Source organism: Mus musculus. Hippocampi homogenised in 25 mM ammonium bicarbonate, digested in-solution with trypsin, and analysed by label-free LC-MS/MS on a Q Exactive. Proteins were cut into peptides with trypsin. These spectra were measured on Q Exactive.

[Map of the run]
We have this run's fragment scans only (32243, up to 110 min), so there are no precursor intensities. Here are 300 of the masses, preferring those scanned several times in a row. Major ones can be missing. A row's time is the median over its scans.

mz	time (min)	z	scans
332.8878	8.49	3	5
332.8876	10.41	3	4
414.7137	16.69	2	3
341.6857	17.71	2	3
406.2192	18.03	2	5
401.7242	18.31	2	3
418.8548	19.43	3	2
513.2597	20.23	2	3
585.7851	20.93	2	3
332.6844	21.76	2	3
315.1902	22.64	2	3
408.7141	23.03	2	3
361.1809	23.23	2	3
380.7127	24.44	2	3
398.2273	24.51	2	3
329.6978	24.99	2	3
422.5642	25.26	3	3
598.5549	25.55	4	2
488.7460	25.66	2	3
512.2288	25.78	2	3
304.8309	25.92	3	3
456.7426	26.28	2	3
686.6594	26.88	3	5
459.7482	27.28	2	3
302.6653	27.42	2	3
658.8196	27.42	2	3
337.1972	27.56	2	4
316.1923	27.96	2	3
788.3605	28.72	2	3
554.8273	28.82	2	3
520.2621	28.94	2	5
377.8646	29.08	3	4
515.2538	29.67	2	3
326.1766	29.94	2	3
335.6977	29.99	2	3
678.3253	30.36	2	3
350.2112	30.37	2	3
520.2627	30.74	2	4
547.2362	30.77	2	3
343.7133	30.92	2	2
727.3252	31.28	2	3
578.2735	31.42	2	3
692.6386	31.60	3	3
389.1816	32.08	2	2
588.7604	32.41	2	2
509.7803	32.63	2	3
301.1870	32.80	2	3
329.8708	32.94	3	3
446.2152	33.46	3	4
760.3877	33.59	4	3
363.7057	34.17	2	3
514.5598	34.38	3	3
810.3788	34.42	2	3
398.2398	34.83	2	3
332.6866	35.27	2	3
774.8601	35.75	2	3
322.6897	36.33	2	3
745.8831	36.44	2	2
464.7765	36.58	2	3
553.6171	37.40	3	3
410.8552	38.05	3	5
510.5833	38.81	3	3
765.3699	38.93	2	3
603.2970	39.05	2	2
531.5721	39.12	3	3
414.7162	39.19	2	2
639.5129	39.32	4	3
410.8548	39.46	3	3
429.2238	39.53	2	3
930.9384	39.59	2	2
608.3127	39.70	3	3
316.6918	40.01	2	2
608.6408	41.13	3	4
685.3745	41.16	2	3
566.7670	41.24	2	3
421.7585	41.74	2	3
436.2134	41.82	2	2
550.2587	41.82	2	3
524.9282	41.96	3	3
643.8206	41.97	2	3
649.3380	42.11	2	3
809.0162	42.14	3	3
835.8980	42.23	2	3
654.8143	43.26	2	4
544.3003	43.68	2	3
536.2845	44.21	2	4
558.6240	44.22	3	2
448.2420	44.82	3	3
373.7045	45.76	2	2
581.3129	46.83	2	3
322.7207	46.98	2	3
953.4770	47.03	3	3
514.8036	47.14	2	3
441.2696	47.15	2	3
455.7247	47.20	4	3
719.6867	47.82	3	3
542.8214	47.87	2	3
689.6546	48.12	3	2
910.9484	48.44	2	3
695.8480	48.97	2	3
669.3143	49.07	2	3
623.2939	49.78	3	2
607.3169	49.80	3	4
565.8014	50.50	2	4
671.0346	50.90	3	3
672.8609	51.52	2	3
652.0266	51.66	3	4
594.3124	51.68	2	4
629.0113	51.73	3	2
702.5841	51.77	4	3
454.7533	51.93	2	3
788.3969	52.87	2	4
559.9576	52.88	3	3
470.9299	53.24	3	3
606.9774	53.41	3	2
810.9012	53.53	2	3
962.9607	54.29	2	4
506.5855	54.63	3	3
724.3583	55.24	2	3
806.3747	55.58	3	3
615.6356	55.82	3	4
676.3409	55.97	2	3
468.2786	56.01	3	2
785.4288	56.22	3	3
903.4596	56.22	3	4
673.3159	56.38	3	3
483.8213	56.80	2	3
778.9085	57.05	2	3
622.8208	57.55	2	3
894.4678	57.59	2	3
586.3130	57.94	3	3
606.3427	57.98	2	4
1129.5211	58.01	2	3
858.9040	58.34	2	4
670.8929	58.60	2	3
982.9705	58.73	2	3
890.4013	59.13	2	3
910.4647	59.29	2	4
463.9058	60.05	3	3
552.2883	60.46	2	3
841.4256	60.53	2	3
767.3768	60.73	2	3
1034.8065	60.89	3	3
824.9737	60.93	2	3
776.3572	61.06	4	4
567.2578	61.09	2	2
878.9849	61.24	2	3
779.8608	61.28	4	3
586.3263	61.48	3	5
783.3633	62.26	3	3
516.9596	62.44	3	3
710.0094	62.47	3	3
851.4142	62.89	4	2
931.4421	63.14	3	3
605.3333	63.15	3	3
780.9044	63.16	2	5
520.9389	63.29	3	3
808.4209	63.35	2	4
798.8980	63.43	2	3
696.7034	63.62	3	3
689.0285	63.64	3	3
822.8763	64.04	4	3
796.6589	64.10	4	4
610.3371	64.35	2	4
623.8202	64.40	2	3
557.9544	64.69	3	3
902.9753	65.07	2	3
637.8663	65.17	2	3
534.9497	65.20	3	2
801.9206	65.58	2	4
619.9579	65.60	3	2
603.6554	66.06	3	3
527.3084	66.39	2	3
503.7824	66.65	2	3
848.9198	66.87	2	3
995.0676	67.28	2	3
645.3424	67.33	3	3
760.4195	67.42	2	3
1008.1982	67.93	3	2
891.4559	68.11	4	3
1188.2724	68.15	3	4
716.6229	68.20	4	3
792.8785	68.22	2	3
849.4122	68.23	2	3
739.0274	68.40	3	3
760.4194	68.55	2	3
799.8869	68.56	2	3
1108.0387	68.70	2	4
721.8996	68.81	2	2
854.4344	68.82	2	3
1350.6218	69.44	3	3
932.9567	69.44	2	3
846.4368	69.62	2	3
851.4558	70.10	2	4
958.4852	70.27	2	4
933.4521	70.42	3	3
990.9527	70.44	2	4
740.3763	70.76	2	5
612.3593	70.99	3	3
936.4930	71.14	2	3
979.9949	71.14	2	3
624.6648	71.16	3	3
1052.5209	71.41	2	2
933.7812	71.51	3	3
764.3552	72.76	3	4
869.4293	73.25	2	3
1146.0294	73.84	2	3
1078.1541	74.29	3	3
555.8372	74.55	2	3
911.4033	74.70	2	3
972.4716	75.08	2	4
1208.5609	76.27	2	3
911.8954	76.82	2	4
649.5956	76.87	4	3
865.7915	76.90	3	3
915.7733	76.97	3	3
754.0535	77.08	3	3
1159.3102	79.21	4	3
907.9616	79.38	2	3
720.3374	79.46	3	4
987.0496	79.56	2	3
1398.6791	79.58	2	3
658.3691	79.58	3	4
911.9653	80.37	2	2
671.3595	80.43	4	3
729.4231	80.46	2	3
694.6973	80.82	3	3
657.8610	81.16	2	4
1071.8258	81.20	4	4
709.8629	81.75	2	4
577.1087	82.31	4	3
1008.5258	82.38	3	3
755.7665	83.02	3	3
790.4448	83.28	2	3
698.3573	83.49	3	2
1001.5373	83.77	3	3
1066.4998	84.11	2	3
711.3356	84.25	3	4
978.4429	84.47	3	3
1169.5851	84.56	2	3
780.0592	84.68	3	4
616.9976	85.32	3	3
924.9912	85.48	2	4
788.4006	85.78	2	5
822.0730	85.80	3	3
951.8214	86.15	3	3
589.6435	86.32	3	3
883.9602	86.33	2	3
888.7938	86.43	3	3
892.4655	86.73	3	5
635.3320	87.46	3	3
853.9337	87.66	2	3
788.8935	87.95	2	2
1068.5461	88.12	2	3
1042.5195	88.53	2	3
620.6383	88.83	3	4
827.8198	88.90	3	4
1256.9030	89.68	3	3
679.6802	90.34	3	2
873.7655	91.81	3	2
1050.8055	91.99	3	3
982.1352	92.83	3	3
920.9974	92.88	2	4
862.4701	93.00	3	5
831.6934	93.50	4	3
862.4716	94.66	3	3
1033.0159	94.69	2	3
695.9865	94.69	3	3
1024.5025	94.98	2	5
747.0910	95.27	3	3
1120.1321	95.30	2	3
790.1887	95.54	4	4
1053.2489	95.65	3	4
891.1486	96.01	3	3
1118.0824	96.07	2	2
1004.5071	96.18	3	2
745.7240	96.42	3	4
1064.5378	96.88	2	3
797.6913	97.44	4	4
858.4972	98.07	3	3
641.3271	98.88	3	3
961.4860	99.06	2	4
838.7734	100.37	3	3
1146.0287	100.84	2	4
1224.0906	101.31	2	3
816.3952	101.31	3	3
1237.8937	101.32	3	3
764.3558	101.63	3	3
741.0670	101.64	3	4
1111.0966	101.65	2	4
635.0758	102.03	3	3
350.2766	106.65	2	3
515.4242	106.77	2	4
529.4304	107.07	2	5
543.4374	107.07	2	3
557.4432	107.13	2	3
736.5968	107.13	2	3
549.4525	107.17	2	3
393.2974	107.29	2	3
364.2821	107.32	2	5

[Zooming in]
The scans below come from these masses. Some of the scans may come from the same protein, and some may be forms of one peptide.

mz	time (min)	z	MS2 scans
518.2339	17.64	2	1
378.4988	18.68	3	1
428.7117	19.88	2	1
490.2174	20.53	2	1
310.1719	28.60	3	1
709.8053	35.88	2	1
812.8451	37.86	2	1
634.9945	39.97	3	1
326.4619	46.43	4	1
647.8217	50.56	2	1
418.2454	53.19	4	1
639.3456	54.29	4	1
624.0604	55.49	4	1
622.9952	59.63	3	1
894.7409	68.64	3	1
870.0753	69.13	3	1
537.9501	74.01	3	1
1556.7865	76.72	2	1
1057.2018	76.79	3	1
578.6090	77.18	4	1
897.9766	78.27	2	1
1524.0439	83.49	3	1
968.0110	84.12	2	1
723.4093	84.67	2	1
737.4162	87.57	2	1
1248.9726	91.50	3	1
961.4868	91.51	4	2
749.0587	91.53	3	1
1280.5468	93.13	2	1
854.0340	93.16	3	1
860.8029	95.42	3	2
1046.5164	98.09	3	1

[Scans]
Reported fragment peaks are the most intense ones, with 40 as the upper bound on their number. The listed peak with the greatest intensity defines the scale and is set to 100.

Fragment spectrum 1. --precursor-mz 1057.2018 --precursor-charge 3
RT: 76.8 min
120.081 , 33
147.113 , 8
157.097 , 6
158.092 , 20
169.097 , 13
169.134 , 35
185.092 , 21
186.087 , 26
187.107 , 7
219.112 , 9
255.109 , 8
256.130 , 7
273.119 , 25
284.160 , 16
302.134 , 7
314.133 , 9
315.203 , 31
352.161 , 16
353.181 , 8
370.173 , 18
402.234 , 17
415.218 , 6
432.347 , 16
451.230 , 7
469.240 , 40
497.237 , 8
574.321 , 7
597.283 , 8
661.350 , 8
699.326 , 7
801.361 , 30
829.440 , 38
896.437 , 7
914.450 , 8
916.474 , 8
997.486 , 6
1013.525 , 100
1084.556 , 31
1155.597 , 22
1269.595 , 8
What each peak is: [(1013.525, "y(11)"), (469.240, "b(5)"), (829.440, "y(9)"), (120.081, "imm. F"), (1084.556, "y(12)"), (315.203, "y(3)"), (186.087, "b(2)"), (273.119, "b(3)"), (1155.597, "y(13)"), (185.092, "internal SP"), (158.092, "a(2)"), (370.173, "b(4)"), (402.234, "y(4)"), (284.160, "internal SPV"), (352.161, "b(4)-H2O"), (169.097, "internal AP"), (314.133, "internal PES"), (219.112, "internal AF"), (916.474, "y(10)"), (353.181, "internal APSP"), (1269.595, "b(13)"), (255.109, "b(3)-H2O"), (661.350, "y(7)"), (147.113, "y(1)"), (597.283, "internal PVPESS"), (187.107, "internal SV"), (574.321, "y(6)"), (256.130, "internal ASP"), (302.134, "internal SVD"), (451.230, "b(5)-H2O"), (415.218, "internal LSVD"), (157.097, "internal SP-CO")]
Rank 1: (+57.02)-GASPVPESSLTADLLSVDAFAAPSPASTASPAK, probability 40%

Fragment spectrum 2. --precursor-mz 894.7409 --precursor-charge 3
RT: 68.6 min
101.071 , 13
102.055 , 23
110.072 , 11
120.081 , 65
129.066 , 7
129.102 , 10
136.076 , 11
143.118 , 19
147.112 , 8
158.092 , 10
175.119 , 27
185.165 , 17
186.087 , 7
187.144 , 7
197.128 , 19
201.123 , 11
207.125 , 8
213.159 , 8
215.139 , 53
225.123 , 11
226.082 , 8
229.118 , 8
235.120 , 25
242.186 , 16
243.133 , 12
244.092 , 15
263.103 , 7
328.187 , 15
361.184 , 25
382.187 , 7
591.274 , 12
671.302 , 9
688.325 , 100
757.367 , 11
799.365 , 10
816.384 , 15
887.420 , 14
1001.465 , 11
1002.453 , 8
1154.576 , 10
What each peak is: [(688.325, "y(6)"), (120.081, "imm. F"), (215.139, "a(2)"), (175.119, "y(1)"), (361.184, "y(3)"), (235.120, "internal PH"), (102.055, "a(1)"), (244.092, "internal EN"), (816.384, "y(7)"), (887.420, "y(8)"), (101.071, "imm. Q"), (591.274, "y(5)"), (243.133, "b(2)"), (757.367, "internal PHFFLD"), (1001.465, "y(9)"), (110.072, "imm. H"), (201.123, "internal LD-CO"), (136.076, "imm. Y"), (225.123, "b(2)-H2O"), (799.365, "y(7)-NH3"), (158.092, "y(1)-NH3"), (671.302, "y(6)-NH3"), (229.118, "internal LD"), (207.125, "internal PH-CO"), (226.082, "internal EN-H2O"), (382.187, "internal PHF"), (186.087, "internal NA"), (263.103, "internal DF")]
Rank 1: EIENYPHFFLDFENAQPTEGER, probability 90%

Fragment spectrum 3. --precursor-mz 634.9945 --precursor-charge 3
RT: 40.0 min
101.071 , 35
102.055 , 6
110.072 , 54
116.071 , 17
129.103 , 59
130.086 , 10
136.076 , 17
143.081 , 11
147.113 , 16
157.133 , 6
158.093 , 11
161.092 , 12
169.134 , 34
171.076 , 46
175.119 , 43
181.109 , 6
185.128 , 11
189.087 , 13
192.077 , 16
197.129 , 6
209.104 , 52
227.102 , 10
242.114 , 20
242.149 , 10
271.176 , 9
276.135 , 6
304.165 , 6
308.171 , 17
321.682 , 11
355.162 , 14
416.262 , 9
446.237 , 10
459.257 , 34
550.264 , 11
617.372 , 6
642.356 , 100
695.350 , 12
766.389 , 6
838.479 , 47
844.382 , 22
What each peak is: [(642.356, "y(5)"), (110.072, "imm. H"), (838.479, "y(7)"), (171.076, "b(2)-H2O"), (175.119, "y(1)"), (101.071, "imm. Q"), (169.134, "internal PV-CO"), (242.114, "b(3)-H2O"), (355.162, "internal PEQ"), (189.087, "b(2)"), (161.092, "a(2)"), (321.682, "y(5) 2+"), (158.093, "y(1)-NH3"), (550.264, "internal PLHSD"), (242.149, "internal QL"), (227.102, "internal PE"), (271.176, "y(2)-NH3"), (416.262, "y(3)"), (197.129, "internal PV"), (304.165, "b(6) 2+"), (102.055, "imm. E")]
Rank 1: STAPLHSDQQPVPEQLR, probability 90%

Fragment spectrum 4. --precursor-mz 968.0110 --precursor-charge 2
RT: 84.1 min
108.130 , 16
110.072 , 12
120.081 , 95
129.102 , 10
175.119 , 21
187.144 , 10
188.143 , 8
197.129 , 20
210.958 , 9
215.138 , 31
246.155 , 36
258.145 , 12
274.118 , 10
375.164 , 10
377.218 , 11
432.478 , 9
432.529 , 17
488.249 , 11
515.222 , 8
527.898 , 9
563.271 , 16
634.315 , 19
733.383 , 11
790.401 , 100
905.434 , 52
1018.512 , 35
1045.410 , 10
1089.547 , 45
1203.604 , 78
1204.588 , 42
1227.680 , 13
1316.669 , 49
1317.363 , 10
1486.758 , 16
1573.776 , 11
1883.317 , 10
What each peak is: [(790.401, "y(8)"), (120.081, "imm. F"), (1203.604, "y(12)"), (905.434, "y(9)"), (1316.669, "y(13)"), (1089.547, "y(11)"), (246.155, "y(2)"), (1018.512, "y(10)"), (215.138, "b(2)"), (175.119, "y(1)"), (197.129, "b(2)-H2O"), (634.315, "y(6)"), (563.271, "y(5)"), (1486.758, "y(15)"), (258.145, "internal SGL"), (733.383, "y(7)"), (488.249, "b(5)-H2O"), (187.144, "a(2)")]
Rank 1: LTFSGLLNALDGVASTEAR, probability 99%

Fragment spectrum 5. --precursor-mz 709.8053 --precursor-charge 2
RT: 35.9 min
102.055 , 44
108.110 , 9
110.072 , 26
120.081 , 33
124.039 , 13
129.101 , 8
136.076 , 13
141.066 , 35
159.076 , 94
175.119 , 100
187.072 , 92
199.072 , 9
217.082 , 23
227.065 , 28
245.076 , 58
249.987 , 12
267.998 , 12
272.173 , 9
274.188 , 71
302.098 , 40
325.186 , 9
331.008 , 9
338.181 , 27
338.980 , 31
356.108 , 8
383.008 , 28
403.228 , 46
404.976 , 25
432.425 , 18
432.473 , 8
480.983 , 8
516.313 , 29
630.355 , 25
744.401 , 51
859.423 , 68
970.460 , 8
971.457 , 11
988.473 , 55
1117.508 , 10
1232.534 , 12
What each peak is: [(175.119, "y(1)"), (159.076, "a(2)"), (187.072, "b(2)"), (274.188, "y(2)"), (859.423, "y(7)"), (245.076, "internal ED"), (988.473, "y(8)"), (744.401, "y(6)"), (403.228, "y(3)"), (102.055, "imm. E"), (302.098, "b(3)"), (516.313, "y(4)"), (227.065, "internal ED-H2O"), (630.355, "y(5)"), (217.082, "internal ED-CO"), (1232.534, "y(10)"), (1117.508, "y(9)"), (970.460, "y(8)-H2O")]
Rank 1: GEDEEDNNLEVR, probability 99%

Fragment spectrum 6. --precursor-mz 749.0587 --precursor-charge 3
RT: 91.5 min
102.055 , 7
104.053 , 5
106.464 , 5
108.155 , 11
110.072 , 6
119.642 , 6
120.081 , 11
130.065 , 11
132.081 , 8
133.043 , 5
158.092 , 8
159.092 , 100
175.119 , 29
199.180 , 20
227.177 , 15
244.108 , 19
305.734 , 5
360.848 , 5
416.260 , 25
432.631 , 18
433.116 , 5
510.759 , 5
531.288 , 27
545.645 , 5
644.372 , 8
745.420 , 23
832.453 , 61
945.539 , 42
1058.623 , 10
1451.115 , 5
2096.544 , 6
What each peak is: [(159.092, "imm. W"), (832.453, "y(7)"), (945.539, "y(8)"), (175.119, "y(1)"), (531.288, "y(4)"), (416.260, "y(3)"), (745.420, "y(6)"), (199.180, "a(2)"), (244.108, "internal GW"), (227.177, "b(2)"), (1058.623, "y(9)"), (644.372, "y(5)"), (158.092, "y(1)-NH3"), (133.043, "imm. C(cam)")]
Rank 1: ILAC(+57.02)GGDGTVGWILSTLDQLR, probability 90%

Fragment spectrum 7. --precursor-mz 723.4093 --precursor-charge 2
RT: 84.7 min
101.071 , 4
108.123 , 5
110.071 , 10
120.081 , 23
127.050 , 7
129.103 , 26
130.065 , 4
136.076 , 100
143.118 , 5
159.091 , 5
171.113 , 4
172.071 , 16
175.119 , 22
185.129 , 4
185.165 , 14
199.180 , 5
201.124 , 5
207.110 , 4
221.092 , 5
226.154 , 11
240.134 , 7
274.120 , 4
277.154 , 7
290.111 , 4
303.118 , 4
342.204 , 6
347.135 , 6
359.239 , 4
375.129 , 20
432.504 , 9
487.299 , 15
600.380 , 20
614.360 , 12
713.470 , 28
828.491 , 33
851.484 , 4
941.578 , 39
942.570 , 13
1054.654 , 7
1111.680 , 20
What each peak is: [(136.076, "imm. Y"), (941.578, "y(8)"), (828.491, "y(7)"), (713.470, "y(6)"), (175.119, "y(1)"), (1111.680, "y(10)"), (375.129, "b(4)-NH3"), (600.380, "y(5)"), (172.071, "b(2)"), (487.299, "y(4)"), (1054.654, "y(9)"), (342.204, "internal LLD"), (143.118, "internal GL-CO"), (221.092, "internal YG"), (101.071, "imm. Q"), (359.239, "y(3)"), (171.113, "internal GL"), (185.129, "internal AL")]
Rank 1: GNYGLLDLIQALR, probability 99%

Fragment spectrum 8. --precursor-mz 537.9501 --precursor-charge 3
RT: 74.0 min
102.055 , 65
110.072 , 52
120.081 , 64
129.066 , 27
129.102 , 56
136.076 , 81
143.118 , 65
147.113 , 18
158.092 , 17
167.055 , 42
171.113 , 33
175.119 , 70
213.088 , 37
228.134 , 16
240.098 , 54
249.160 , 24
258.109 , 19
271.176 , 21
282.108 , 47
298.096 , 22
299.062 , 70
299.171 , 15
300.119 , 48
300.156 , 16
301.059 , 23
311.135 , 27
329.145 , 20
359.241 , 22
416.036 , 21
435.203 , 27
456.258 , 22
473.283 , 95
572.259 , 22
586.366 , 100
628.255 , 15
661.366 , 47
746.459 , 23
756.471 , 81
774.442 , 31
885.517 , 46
What each peak is: [(586.366, "y(5)"), (473.283, "y(4)"), (756.471, "y(7)"), (175.119, "y(1)"), (143.118, "internal GL-CO"), (102.055, "a(1)"), (240.098, "b(2)-H2O"), (300.119, "internal PDS"), (282.108, "internal PDS-H2O"), (885.517, "y(8)"), (213.088, "internal PD"), (171.113, "internal GL"), (311.135, "b(3)-H2O"), (456.258, "y(4)-NH3"), (359.241, "y(3)"), (271.176, "y(2)-NH3"), (329.145, "b(3)"), (258.109, "b(2)"), (158.092, "y(1)-NH3"), (228.134, "internal LN"), (300.156, "internal EGL"), (299.171, "internal LNA"), (628.255, "b(6)")]
Rank 1: EQAPDSVEGLLNALR, probability 99%

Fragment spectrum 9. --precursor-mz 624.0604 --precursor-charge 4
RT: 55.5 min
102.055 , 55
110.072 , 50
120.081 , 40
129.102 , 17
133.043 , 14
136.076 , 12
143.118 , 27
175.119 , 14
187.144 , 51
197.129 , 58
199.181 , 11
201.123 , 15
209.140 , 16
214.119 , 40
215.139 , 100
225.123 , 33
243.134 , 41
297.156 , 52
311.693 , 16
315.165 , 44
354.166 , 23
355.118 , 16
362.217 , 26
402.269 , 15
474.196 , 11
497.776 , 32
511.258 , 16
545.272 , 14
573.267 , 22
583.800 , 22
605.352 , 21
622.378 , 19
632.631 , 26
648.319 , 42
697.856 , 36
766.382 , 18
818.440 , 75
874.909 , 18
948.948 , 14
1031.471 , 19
What each peak is: [(215.139, "a(2)"), (102.055, "a(1)"), (110.072, "imm. H"), (648.319, "y(12) 2+"), (243.134, "b(2)"), (120.081, "imm. F"), (697.856, "y(13) 2+"), (225.123, "b(2)-H2O"), (497.776, "y(9) 2+"), (362.217, "y(6) 2+"), (632.631, "y(17) 3+"), (354.166, "b(3)-H2O"), (583.800, "y(11) 2+"), (605.352, "y(5)-NH3"), (622.378, "y(5)"), (766.382, "y(14) 2+"), (874.909, "y(16) 2+"), (511.258, "y(14) 3+"), (355.118, "internal GC(+57.02)H"), (311.693, "y(5) 2+"), (133.043, "imm. C(cam)"), (175.119, "y(1)")]
Rank 1: ELELLFGC(+57.02)HVEGDAAETPPRPR, probability 99%

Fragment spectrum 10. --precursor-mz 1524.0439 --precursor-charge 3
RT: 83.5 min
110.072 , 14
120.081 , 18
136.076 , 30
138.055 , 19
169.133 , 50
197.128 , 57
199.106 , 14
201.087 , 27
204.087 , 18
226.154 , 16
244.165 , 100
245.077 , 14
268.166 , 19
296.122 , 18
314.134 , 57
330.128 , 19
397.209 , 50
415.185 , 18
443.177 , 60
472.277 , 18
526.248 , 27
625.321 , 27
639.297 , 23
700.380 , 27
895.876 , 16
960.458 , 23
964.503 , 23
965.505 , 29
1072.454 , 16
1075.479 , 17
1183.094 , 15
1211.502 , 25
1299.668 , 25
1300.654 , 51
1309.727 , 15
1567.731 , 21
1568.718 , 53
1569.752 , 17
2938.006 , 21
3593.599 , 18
What each peak is: [(244.165, "y(2)"), (443.177, "internal PTDE"), (197.128, "b(2)-H2O"), (314.134, "internal DPT"), (136.076, "imm. Y"), (526.248, "internal PVAEE"), (625.321, "b(6)-H2O"), (700.380, "y(6)"), (639.297, "internal PTDEPV"), (964.503, "b(9)"), (960.458, "y(8)"), (1567.731, "y(13)"), (330.128, "internal EEA"), (120.081, "imm. F"), (3593.599, "b(31)-NH3"), (296.122, "internal DPT-H2O"), (472.277, "y(4)"), (1075.479, "y(9)"), (226.154, "y(2)-H2O"), (110.072, "imm. H")]
Rank 1: ITVEEALAHPYLEQYYDPTDEPVAEEPFTFDMELDDLPK, probability 60%

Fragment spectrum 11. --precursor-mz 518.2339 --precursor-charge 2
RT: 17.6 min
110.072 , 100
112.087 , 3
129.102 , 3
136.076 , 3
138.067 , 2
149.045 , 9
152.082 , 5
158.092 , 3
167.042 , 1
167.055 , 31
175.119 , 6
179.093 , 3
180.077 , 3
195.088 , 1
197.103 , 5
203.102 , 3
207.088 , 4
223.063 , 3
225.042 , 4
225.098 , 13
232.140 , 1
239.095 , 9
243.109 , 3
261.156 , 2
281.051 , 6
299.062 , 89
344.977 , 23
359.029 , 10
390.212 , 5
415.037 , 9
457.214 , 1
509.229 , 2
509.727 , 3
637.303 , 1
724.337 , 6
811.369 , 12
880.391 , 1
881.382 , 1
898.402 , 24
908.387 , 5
What each peak is: [(110.072, "imm. H"), (898.402, "y(8)"), (225.098, "b(2)"), (811.369, "y(7)"), (724.337, "y(6)"), (175.119, "y(1)"), (197.103, "a(2)"), (207.088, "b(2)-H2O"), (136.076, "imm. Y"), (112.087, "imm. R-NH3"), (243.109, "internal NQ"), (158.092, "y(1)-NH3"), (509.727, "prec-H2O 2+ isotope"), (509.229, "prec-H2O 2+"), (880.391, "y(8)-H2O"), (881.382, "y(8)-NH3"), (457.214, "y(4)-NH3"), (637.303, "y(5)"), (232.140, "y(2)")]
Rank 1: HSSSYNQGR, probability 99%

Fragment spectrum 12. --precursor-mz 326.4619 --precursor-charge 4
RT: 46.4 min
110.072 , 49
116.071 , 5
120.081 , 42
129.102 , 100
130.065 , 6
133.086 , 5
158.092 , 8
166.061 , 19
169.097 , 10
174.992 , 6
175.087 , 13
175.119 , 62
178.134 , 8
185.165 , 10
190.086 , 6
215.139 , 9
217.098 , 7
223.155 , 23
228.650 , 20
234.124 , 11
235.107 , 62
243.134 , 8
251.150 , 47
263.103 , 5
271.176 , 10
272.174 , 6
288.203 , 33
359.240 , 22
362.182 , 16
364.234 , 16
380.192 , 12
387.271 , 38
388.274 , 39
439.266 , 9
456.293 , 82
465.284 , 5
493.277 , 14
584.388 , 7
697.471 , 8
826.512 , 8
What each peak is: [(456.293, "y(4)"), (175.119, "y(1)"), (110.072, "imm. H"), (288.203, "y(2)"), (359.240, "y(3)"), (228.650, "y(4) 2+"), (364.234, "b(3)"), (362.182, "internal HLE-H2O"), (493.277, "internal IHLE"), (380.192, "internal HLE"), (271.176, "y(2)-NH3"), (439.266, "y(4)-NH3"), (826.512, "y(7)"), (158.092, "y(1)-NH3"), (697.471, "y(6)"), (584.388, "y(5)")]
Rank 1: LIHLEIKPAIR, probability 98%

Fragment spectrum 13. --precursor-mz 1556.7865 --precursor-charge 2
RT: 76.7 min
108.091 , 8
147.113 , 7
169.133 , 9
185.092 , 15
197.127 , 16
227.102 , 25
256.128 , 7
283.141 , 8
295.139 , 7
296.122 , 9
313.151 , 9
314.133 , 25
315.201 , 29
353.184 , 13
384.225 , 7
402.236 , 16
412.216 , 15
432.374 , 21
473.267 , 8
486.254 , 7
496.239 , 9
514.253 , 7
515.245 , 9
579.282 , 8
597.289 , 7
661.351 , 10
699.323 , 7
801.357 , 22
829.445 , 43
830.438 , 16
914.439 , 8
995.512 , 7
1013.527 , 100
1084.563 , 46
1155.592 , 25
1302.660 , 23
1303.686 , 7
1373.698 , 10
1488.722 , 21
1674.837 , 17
What each peak is: [(1013.527, "y(11)"), (1084.563, "y(12)"), (829.445, "y(9)"), (315.201, "y(3)"), (227.102, "internal PE"), (1155.592, "y(13)"), (314.133, "internal PES"), (1302.660, "y(14)"), (1488.722, "y(16)"), (1674.837, "y(18)"), (402.236, "y(4)"), (197.127, "internal PV"), (185.092, "internal SP"), (412.216, "b(5)"), (353.184, "internal APSP"), (661.351, "y(7)"), (1373.698, "y(15)"), (515.245, "internal PASTAS"), (313.151, "b(4)"), (296.122, "internal PES-H2O"), (169.133, "internal PV-CO"), (473.267, "y(5)"), (514.253, "internal PESSL"), (995.512, "y(11)-H2O"), (256.128, "internal ASP"), (384.225, "y(4)-H2O"), (147.113, "y(1)"), (295.139, "b(4)-H2O"), (597.289, "internal PVPESS")]
Rank 1: GASPVPESSLTADLLSVDAFAAPSPASTASPAK, probability 90%

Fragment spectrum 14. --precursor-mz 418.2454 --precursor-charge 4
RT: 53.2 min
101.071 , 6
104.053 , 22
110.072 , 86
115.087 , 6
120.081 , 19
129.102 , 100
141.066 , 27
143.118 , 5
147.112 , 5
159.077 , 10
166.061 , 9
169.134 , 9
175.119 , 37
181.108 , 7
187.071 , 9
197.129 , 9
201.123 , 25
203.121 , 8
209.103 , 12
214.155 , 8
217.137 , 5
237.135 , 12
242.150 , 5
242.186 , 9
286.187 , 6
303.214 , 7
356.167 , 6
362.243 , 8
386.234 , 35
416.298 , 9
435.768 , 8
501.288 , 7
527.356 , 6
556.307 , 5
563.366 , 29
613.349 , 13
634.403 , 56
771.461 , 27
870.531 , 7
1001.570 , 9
What each peak is: [(110.072, "imm. H"), (634.403, "y(5)"), (175.119, "y(1)"), (386.234, "y(6) 2+"), (563.366, "y(4)"), (771.461, "y(6)"), (104.053, "imm. M"), (120.081, "imm. F"), (613.349, "y(10)-NH3 2+"), (237.135, "internal VH"), (209.103, "internal HA"), (159.077, "a(2)"), (187.071, "b(2)"), (242.186, "internal LK"), (1001.570, "y(8)"), (416.298, "y(3)"), (435.768, "y(7) 2+"), (214.155, "internal QL-CO"), (870.531, "y(7)"), (501.288, "y(8) 2+"), (181.108, "internal HA-CO"), (303.214, "y(2)"), (286.187, "y(2)-NH3"), (101.071, "imm. Q"), (242.150, "internal QL"), (556.307, "b(5)")]
Rank 1: ADLKQLMVHAFIKR, probability 99%

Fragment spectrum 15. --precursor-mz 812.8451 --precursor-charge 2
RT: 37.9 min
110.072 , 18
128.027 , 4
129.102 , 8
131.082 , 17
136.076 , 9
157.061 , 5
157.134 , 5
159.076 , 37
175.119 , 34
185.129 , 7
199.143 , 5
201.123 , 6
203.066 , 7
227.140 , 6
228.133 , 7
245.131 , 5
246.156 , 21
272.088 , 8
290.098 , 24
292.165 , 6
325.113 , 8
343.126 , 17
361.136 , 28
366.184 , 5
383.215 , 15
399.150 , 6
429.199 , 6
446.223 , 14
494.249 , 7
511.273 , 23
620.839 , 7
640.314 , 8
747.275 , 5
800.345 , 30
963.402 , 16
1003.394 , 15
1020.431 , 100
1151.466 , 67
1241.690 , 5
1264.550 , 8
What each peak is: [(1020.431, "y(8)"), (1151.466, "y(9)"), (159.076, "b(2)"), (175.119, "y(1)"), (800.345, "y(6)"), (361.136, "b(4)"), (290.098, "internal SSD"), (511.273, "y(4)"), (246.156, "y(2)"), (110.072, "imm. H"), (343.126, "b(4)-H2O"), (131.082, "a(2)"), (963.402, "y(7)"), (1003.394, "y(8)-NH3"), (383.215, "y(3)"), (136.076, "imm. Y"), (640.314, "y(5)"), (272.088, "internal SSD-H2O"), (1264.550, "y(10)"), (494.249, "y(4)-NH3"), (203.066, "internal SD"), (245.131, "internal LM"), (366.184, "y(3)-NH3")]
Rank 1: ASSDLMGYC(+57.02)EQHAR, probability 99%

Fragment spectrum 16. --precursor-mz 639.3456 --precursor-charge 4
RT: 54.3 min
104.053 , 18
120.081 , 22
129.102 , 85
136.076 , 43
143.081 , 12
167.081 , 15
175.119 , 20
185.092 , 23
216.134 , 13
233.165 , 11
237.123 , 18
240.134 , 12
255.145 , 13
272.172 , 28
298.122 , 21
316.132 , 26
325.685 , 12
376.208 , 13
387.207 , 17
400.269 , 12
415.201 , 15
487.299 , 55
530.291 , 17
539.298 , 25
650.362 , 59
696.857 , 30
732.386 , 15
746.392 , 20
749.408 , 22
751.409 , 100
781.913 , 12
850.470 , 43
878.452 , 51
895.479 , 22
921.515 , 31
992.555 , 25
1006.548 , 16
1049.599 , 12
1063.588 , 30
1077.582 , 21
What each peak is: [(751.409, "y(6)"), (650.362, "y(5)"), (487.299, "y(4)"), (878.452, "b(7)"), (136.076, "imm. Y"), (850.470, "y(7)"), (921.515, "y(8)"), (1063.588, "y(10)"), (696.857, "b(12) 2+"), (272.172, "y(2)"), (316.132, "internal PSM"), (539.298, "b(9) 2+"), (992.555, "y(9)"), (185.092, "internal PS"), (120.081, "imm. F"), (749.408, "b(6)"), (298.122, "internal PSM-H2O"), (1077.582, "b(9)"), (175.119, "y(1)"), (746.392, "b(13) 2+"), (104.053, "imm. M"), (530.291, "b(9)-H2O 2+"), (1006.548, "b(8)"), (415.201, "internal PSMV"), (732.386, "b(6)-NH3"), (167.081, "internal PS-H2O"), (376.208, "y(6) 2+"), (216.134, "internal SK"), (255.145, "y(2)-NH3"), (143.081, "internal AA"), (325.685, "y(5) 2+"), (400.269, "y(3)"), (781.913, "b(14) 2+"), (233.165, "a(2)")]
Rank 1: FIRNFAEKAPSMVAAAVTYSKPR, probability 99%

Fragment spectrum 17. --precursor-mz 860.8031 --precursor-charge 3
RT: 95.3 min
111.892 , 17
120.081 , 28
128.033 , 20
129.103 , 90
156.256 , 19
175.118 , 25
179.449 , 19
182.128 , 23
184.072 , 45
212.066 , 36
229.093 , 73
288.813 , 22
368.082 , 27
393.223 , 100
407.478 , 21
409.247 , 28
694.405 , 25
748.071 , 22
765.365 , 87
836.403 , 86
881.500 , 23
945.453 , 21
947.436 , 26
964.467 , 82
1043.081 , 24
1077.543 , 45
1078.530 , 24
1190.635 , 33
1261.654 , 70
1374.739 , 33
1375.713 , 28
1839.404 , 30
What each peak is: [(393.223, "y(3)"), (765.365, "y(6)"), (836.403, "y(7)"), (964.467, "y(8)"), (229.093, "b(2)"), (1261.654, "y(11)"), (1077.543, "y(9)"), (212.066, "b(2)-NH3"), (1374.739, "y(12)"), (1190.635, "y(10)"), (120.081, "imm. F"), (947.436, "y(8)-NH3"), (175.118, "y(1)")]
Rank 1: NNPPTIVQDKVLALIQAWADAFR, probability 90%

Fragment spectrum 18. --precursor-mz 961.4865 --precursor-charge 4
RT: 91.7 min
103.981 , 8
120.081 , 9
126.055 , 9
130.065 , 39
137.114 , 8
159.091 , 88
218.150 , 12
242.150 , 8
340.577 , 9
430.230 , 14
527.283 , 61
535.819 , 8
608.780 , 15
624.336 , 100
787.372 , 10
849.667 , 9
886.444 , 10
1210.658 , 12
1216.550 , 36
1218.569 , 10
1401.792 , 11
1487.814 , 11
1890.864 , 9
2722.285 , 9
What each peak is: [(624.336, "y(6)"), (159.091, "imm. W"), (527.283, "y(5)"), (1216.550, "b(11)"), (608.780, "b(11) 2+"), (430.230, "y(4)"), (1210.658, "y(11)"), (218.150, "y(2)"), (886.444, "b(8)"), (787.372, "b(7)"), (242.150, "b(2)")]
Rank 1: LQGTHYSVQSDIWSMGLSLVEMAVGRYPIPPPDAK, probability 90%

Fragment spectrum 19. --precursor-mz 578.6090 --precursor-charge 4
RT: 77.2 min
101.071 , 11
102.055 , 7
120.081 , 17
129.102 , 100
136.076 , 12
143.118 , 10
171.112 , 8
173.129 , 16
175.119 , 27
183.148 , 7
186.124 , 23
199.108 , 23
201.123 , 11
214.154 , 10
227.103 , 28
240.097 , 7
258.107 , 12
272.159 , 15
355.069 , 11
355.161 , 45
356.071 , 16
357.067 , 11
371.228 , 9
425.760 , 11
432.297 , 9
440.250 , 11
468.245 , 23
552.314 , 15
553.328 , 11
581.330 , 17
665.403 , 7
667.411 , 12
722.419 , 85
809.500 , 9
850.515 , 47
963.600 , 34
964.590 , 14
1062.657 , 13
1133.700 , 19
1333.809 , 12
What each peak is: [(722.419, "y(6)"), (850.515, "y(7)"), (355.161, "internal PEQ"), (963.600, "y(8)"), (227.103, "internal PE"), (175.119, "y(1)"), (186.124, "internal GK"), (199.108, "internal PE-CO"), (468.245, "b(4)"), (1133.700, "y(10)"), (581.330, "b(5)"), (173.129, "internal SI-CO"), (272.159, "internal SIA"), (552.314, "y(4)"), (1062.657, "y(9)"), (1333.809, "y(12)"), (667.411, "y(12) 2+"), (136.076, "imm. Y"), (258.107, "internal EQ"), (101.071, "imm. Q"), (440.250, "a(4)"), (425.760, "y(7) 2+"), (201.123, "internal SI"), (143.118, "internal LG-CO"), (371.228, "internal VSIA"), (809.500, "y(15) 2+"), (171.112, "internal LG"), (240.097, "internal EQ-H2O"), (102.055, "imm. E"), (665.403, "y(5)"), (183.148, "a(2)")]
Rank 1: IPEQILGKVSIAVIKGLTYLR, probability 99%

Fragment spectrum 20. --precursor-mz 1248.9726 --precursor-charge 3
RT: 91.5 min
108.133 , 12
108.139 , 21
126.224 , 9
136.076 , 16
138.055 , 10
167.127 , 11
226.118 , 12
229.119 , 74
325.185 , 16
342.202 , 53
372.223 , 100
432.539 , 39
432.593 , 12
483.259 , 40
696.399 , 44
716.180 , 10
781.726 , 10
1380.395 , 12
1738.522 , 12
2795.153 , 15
What each peak is: [(372.223, "y(3)"), (229.119, "b(2)"), (342.202, "b(3)"), (696.399, "y(6)"), (483.259, "y(4)-NH3"), (136.076, "imm. Y"), (325.185, "internal PVQ"), (226.118, "internal QP")]
Rank 1: VELLPALTDNYMYLIIDEDTQEAAIVDPVQPQK, probability 60%

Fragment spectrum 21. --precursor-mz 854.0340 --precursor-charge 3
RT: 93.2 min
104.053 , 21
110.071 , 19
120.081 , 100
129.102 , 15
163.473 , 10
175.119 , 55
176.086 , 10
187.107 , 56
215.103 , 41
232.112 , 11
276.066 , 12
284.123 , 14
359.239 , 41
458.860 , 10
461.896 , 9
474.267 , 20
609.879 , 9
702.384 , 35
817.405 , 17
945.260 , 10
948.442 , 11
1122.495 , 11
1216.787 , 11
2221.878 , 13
What each peak is: [(120.081, "imm. F"), (187.107, "a(2)"), (175.119, "y(1)"), (359.239, "y(3)"), (215.103, "b(2)"), (702.384, "y(6)"), (104.053, "imm. M"), (474.267, "y(4)"), (817.405, "y(7)"), (276.066, "internal DC(+57.02)"), (948.442, "y(8)")]
Rank 1: DVLDC(+57.02)VVDEMDFSSMDLDDALR, probability 90%

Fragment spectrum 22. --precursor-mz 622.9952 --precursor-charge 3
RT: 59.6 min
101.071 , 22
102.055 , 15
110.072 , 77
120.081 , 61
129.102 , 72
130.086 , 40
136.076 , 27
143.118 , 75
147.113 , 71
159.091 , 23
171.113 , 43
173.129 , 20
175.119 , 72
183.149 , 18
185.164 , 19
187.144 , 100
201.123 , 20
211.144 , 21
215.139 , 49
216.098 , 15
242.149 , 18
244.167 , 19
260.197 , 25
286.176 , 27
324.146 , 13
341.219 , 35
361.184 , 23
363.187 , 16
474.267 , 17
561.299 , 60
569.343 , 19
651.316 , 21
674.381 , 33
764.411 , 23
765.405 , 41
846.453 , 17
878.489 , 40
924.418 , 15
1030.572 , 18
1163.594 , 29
What each peak is: [(110.072, "imm. H"), (143.118, "a(2)"), (175.119, "y(1)"), (561.299, "y(5)"), (171.113, "b(2)"), (674.381, "y(6)"), (1163.594, "y(11)"), (361.184, "y(3)"), (159.091, "imm. W"), (474.267, "y(4)"), (102.055, "imm. E")]
Rank 1: VAPLWHSSSEVLSLADR, probability 90%
Probably co-isolated: TLAILQIESEK, charge 2, m/z 622.86; its peaks: y(1) 147.113, b(2) 215.139, b(3) 286.176, y(3) 363.187, y(7) 846.453, y(9) 1030.572

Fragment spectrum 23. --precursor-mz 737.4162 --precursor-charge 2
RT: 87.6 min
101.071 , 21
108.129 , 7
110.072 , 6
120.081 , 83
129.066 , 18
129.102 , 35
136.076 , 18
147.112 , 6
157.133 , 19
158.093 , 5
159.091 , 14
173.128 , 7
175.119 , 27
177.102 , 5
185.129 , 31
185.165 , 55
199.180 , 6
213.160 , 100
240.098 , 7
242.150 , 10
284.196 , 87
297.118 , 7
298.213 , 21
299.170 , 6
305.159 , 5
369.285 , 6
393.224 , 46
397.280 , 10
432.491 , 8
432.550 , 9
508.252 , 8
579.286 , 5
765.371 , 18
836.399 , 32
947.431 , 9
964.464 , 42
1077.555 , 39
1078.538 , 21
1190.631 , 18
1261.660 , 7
Relative to scan 17, this peptide measures about 1106.57 Da lighter. Recurring here: scan 17's y(1), y(3), y(6), y(7), y(8), y(9), y(10) and y(11).
What each peak is: [(213.160, "b(2)"), (284.196, "b(3)"), (120.081, "imm. F"), (185.165, "a(2)"), (393.224, "y(3)"), (964.464, "y(8)"), (1077.555, "y(9)"), (836.399, "y(7)"), (185.129, "internal LA"), (175.119, "y(1)"), (101.071, "imm. Q"), (298.213, "internal LAL"), (157.133, "internal LA-CO"), (765.371, "y(6)"), (1190.631, "y(10)"), (159.091, "imm. W"), (397.280, "b(4)"), (242.150, "internal IQ"), (947.431, "y(8)-NH3"), (508.252, "y(4)"), (1261.660, "y(11)"), (369.285, "a(4)"), (579.286, "y(5)"), (158.093, "y(1)-NH3"), (305.159, "y(2)-NH3")]
Rank 1: VLALIQAWADAFR, probability 99%

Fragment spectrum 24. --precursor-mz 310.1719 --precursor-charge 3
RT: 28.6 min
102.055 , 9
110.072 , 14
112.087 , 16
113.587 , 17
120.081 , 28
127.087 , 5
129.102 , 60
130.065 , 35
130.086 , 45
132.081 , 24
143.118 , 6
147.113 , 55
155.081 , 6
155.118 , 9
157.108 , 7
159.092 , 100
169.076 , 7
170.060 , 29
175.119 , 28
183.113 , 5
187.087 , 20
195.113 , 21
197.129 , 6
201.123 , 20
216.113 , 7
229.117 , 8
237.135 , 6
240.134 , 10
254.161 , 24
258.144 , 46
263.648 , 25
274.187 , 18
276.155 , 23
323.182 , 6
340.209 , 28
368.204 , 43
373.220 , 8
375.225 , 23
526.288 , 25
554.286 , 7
What each peak is: [(159.092, "imm. W"), (129.102, "y(1)-H2O"), (147.113, "y(1)"), (258.144, "y(2)-H2O"), (130.086, "y(1)-NH3"), (368.204, "b(4)"), (340.209, "a(4)"), (526.288, "a(5)"), (254.161, "b(2)"), (375.225, "y(3)"), (276.155, "y(2)"), (201.123, "internal VE-CO"), (112.087, "imm. R-NH3"), (102.055, "imm. E"), (229.117, "internal VE"), (554.286, "b(5)"), (237.135, "b(2)-NH3"), (155.081, "internal PG"), (127.087, "internal PG-CO")]
Rank 1: RPGGWVEK, probability 99%

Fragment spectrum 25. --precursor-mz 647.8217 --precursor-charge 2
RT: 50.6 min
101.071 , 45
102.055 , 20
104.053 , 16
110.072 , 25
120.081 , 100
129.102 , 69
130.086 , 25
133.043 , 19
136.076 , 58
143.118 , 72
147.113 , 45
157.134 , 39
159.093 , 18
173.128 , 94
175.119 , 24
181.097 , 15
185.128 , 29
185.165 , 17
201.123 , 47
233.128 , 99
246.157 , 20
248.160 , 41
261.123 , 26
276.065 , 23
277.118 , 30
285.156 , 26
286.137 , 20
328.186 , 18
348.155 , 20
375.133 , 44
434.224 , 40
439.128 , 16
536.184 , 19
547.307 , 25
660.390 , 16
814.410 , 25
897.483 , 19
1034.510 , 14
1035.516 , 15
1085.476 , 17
What each peak is: [(233.128, "a(2)"), (129.102, "y(1)-H2O"), (136.076, "imm. Y"), (147.113, "y(1)"), (375.133, "internal C(+57.02)DV"), (248.160, "y(2)"), (434.224, "y(4)"), (261.123, "b(2)"), (547.307, "y(5)"), (130.086, "y(1)-NH3"), (102.055, "imm. E"), (133.043, "imm. C(cam)"), (536.184, "b(4)"), (328.186, "internal DVL"), (439.128, "internal YC(+57.02)D"), (660.390, "y(6)"), (1035.516, "y(9) isotope"), (1034.510, "y(9)")]
Rank 1: PYC(+57.02)DVLIGETK, probability 99%

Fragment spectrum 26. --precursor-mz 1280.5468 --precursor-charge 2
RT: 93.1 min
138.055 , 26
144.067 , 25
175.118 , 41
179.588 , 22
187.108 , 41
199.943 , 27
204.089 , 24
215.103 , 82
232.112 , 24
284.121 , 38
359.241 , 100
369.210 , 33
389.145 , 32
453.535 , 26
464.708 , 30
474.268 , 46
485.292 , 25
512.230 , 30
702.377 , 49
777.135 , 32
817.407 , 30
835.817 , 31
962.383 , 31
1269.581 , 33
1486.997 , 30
The same neutral mass as scan 21, at another charge and at about the same time. Shared peaks include scan 21's b(2), y(1), y(3), y(4), y(6) and y(7).
What each peak is: [(359.241, "y(3)"), (215.103, "b(2)"), (702.377, "y(6)"), (474.268, "y(4)"), (187.108, "a(2)"), (175.118, "y(1)"), (1269.581, "y(11)"), (817.407, "y(7)")]
Rank 1: DVLDC(+57.02)VVDEMDFSSMDLDDALR, probability 90%

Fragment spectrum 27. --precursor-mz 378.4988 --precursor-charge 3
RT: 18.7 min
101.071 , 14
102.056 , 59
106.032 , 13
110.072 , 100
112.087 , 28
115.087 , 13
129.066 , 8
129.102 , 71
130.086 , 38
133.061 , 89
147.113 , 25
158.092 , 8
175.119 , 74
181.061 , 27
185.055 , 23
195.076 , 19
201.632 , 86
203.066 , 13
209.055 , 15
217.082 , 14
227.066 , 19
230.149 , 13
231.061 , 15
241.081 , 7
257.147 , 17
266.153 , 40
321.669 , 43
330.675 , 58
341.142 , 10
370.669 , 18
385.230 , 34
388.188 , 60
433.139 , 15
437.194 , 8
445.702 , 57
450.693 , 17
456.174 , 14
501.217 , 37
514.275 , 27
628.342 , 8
What each peak is: [(201.632, "y(3) 2+"), (175.119, "y(1)"), (388.188, "y(6) 2+"), (102.056, "imm. E"), (330.675, "y(5) 2+"), (445.702, "y(7) 2+"), (321.669, "y(5)-H2O 2+"), (266.153, "y(4) 2+"), (501.217, "y(8)-NH3 2+"), (385.230, "y(3)-NH3"), (112.087, "imm. R-NH3"), (514.275, "y(4)-NH3"), (227.066, "b(2)-NH3"), (257.147, "y(4)-H2O 2+"), (231.061, "internal DD"), (101.071, "imm. Q"), (203.066, "internal DD-CO"), (158.092, "y(1)-NH3")]
Rank 1: DQDDEEARR, probability 99%

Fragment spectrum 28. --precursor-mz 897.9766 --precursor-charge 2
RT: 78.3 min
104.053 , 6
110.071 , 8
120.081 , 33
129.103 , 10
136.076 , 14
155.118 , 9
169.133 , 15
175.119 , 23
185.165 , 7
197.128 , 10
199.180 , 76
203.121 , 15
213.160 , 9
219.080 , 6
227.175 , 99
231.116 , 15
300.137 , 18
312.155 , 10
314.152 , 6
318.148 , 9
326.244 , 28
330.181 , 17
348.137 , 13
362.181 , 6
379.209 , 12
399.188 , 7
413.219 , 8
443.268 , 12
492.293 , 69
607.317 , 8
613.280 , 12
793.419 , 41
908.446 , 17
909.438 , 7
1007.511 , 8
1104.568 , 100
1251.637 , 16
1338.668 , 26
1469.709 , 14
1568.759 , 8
What each peak is: [(1104.568, "y(10)"), (227.175, "b(2)"), (199.180, "a(2)"), (492.293, "y(4)"), (793.419, "y(7)"), (120.081, "imm. F"), (326.244, "b(3)"), (1338.668, "y(12)"), (175.119, "y(1)"), (300.137, "internal VMS-H2O"), (908.446, "y(8)"), (1251.637, "y(11)"), (169.133, "internal PV-CO"), (231.116, "internal VM"), (203.121, "internal VM-CO"), (1469.709, "y(13)"), (379.209, "y(3)"), (613.280, "internal PVDSVD"), (312.155, "internal PVD"), (197.128, "internal PV"), (318.148, "internal VMS"), (213.160, "internal IV"), (1007.511, "y(9)"), (607.317, "y(5)"), (399.188, "internal PVDS"), (185.165, "internal IV-CO"), (362.181, "y(3)-NH3"), (219.080, "internal MS"), (104.053, "imm. M")]
Rank 1: IIVMSFPVDSVDIGFR, probability 99%

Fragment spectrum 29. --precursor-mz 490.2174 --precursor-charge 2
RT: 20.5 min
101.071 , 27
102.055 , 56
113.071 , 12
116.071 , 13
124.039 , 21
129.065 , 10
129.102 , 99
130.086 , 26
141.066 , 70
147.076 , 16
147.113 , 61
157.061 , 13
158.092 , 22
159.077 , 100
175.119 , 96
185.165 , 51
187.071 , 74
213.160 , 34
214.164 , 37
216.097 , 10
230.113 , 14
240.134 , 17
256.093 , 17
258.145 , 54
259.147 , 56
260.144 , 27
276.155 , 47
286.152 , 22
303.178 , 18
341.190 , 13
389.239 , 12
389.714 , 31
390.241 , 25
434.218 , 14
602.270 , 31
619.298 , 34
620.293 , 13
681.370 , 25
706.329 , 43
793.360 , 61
What each peak is: [(159.077, "a(2)"), (175.119, "y(1)"), (187.071, "b(2)"), (793.360, "y(7)"), (102.055, "imm. E"), (706.329, "y(6)"), (619.298, "y(5)"), (602.270, "y(5)-NH3"), (101.071, "imm. Q"), (158.092, "y(1)-NH3"), (286.152, "y(2)-NH3"), (303.178, "y(2)"), (256.093, "b(3)-H2O"), (434.218, "y(3)")]
Rank 1: GESSQGMQR, probability 99%

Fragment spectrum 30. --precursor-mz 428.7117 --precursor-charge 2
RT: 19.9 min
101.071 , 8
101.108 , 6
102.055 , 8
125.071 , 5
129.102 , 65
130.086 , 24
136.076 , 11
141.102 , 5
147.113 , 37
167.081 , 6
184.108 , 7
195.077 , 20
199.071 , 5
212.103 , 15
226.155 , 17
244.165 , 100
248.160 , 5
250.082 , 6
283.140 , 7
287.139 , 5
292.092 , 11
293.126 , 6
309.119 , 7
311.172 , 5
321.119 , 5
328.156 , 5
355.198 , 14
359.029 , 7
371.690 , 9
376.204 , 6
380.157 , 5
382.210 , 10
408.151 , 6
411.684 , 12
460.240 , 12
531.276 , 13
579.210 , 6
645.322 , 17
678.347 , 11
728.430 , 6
What each peak is: [(244.165, "y(2)"), (129.102, "y(1)-H2O"), (147.113, "y(1)"), (130.086, "y(1)-NH3"), (195.077, "b(2)-NH3"), (226.155, "y(2)-H2O"), (645.322, "y(6)"), (212.103, "b(2)"), (355.198, "y(3)-H2O"), (531.276, "y(5)"), (460.240, "y(4)"), (371.690, "y(7) 2+"), (102.055, "imm. E"), (184.108, "a(2)"), (309.119, "b(3)-NH3"), (283.140, "internal PNA"), (101.108, "imm. K"), (380.157, "b(4)-NH3")]
Rank 1: NPNASEPK, probability 99%

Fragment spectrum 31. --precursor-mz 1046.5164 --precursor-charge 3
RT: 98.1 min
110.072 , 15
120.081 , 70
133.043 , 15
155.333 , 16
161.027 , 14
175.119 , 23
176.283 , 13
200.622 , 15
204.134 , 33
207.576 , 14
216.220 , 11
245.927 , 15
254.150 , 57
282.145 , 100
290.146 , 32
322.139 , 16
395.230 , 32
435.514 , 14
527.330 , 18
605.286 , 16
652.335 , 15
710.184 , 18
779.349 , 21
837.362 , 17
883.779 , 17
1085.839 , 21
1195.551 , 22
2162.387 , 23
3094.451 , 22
What each peak is: [(120.081, "imm. F"), (290.146, "y(2)"), (175.119, "y(1)"), (1195.551, "y(11)"), (779.349, "y(7)"), (605.286, "y(5)"), (322.139, "b(3)"), (133.043, "imm. C(cam)"), (110.072, "imm. H")]
Rank 1: SSFITALAGELEHSIC(+57.02)LLSLTDSSLSDDR, probability 60%

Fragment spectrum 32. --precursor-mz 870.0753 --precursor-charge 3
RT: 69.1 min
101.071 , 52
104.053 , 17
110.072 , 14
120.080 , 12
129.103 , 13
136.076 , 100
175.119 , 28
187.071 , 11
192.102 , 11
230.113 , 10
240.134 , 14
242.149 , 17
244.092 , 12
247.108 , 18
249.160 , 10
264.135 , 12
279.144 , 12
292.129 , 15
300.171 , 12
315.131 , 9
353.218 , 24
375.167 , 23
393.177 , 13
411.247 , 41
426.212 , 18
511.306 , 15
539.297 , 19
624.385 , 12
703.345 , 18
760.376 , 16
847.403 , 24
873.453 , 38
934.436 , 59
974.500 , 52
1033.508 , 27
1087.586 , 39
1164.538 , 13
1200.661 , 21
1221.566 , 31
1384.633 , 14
What each peak is: [(136.076, "imm. Y"), (934.436, "y(8)"), (101.071, "imm. Q"), (411.247, "y(3)"), (1221.566, "y(11)"), (175.119, "y(1)"), (1033.508, "y(9)"), (847.403, "y(7)"), (375.167, "b(3)-H2O"), (247.108, "b(2)-H2O"), (242.149, "internal QL"), (104.053, "imm. M"), (760.376, "y(6)"), (292.129, "internal QY"), (110.072, "imm. H"), (1384.633, "y(12)"), (393.177, "b(3)"), (1164.538, "y(10)"), (244.092, "internal GEG"), (264.135, "internal QY-CO"), (187.071, "internal GE"), (230.113, "internal TQ"), (315.131, "internal GEGA")]
Rank 1: YTQLQYIGEGAYGMVSSAYDHVR, probability 90%

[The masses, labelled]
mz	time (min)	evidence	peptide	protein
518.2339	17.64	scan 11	HSSSYNQGR	Synpr
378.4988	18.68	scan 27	DQDDEEARR	Slc8a1
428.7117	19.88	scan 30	NPNASEPK	Atp1a1
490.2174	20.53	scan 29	GESSQGMQR	Cd200
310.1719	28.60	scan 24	RPGGWVEK	Atp1a1
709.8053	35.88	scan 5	GEDEEDNNLEVR	Rpn1
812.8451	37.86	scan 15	ASSDLMGYC(+57.02)EQHAR	Gng7
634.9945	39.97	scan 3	STAPLHSDQQPVPEQLR	Dgkz
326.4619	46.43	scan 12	LIHLEIKPAIR	Map2k1
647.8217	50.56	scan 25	PYC(+57.02)DVLIGETK	Dnajc6
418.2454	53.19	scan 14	ADLKQLMVHAFIKR	Map2k1
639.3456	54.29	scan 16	FIRNFAEKAPSMVAAAVTYSKPR	Atp5mg
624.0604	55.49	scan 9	ELELLFGC(+57.02)HVEGDAAETPPRPR	Map2k1
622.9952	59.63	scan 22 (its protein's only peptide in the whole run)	VAPLWHSSSEVLSLADR	Sipa1l1 (rests on one peptide)
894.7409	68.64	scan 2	EIENYPHFFLDFENAQPTEGER	Cyria
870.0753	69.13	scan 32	YTQLQYIGEGAYGMVSSAYDHVR	Mapk3
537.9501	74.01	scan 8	EQAPDSVEGLLNALR	Cyria
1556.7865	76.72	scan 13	GASPVPESSLTADLLSVDAFAAPSPASTASPAK	Snap91
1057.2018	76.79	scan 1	(+57.02)-GASPVPESSLTADLLSVDAFAAPSPASTASPAK (only a guess)	Snap91, if the peptide is right
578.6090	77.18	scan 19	IPEQILGKVSIAVIKGLTYLR	Map2k1
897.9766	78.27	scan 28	IIVMSFPVDSVDIGFR	Dnajc6
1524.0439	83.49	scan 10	ITVEEALAHPYLEQYYDPTDEPVAEEPFTFDMELDDLPK (uncertain)	Mapk3, if the peptide is right
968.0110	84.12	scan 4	LTFSGLLNALDGVASTEAR	Bcs1l
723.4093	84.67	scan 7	GNYGLLDLIQALR	Nlgn1
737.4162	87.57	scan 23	VLALIQAWADAFR	Tom1l2
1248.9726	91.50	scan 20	VELLPALTDNYMYLIIDEDTQEAAIVDPVQPQK (uncertain)	Hagh, if the peptide is right
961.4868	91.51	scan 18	LQGTHYSVQSDIWSMGLSLVEMAVGRYPIPPPDAK	Map2k1
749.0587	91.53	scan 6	ILAC(+57.02)GGDGTVGWILSTLDQLR	Dgkz
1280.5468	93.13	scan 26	DVLDC(+57.02)VVDEMDFSSMDLDDALR	Iqsec2
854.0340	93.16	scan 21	DVLDC(+57.02)VVDEMDFSSMDLDDALR	Iqsec2
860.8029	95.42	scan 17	NNPPTIVQDKVLALIQAWADAFR	Tom1l2
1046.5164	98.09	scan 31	SSFITALAGELEHSIC(+57.02)LLSLTDSSLSDDR (uncertain)	Bcs1l, if the peptide is right

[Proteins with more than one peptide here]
- Scans 2 and 8: 2 peptides of CYFIP-related Rac1 interactor A (Cyria, Q8BHZ0). These scans cover residues 11-32 and 289-303 of its 323 residues.
- Scans 3 and 6: 2 peptides of Diacylglycerol kinase zeta (Dgkz, Q80UP3). These scans cover residues 349-369 and 630-646 of its 929 residues.
- Scans 9, 12, 14, 18 and 19: 5 peptides of Dual specificity mitogen-activated protein kinase kinase 1 (Map2k1, P31938). These scans cover residues 98-108, 161-181, 235-291 and 350-363 of its 393 residues.
- Scans 17 and 23: 2 peptides of TOM1-like protein 2 (Tom1l2, Q5SRX1). These scans cover residues 107-129 of its 507 residues.
- Scans 24 and 30: 2 peptides of Sodium/potassium-transporting ATPase subunit alpha-1 (Atp1a1, Q8VDN2). These scans cover residues 495-502 and 1012-1019 of its 1023 residues.
- Scans 25 and 28: 2 peptides of Auxilin (Dnajc6, Q80TZ3). These scans cover residues 98-113 and 278-288 of its 938 residues.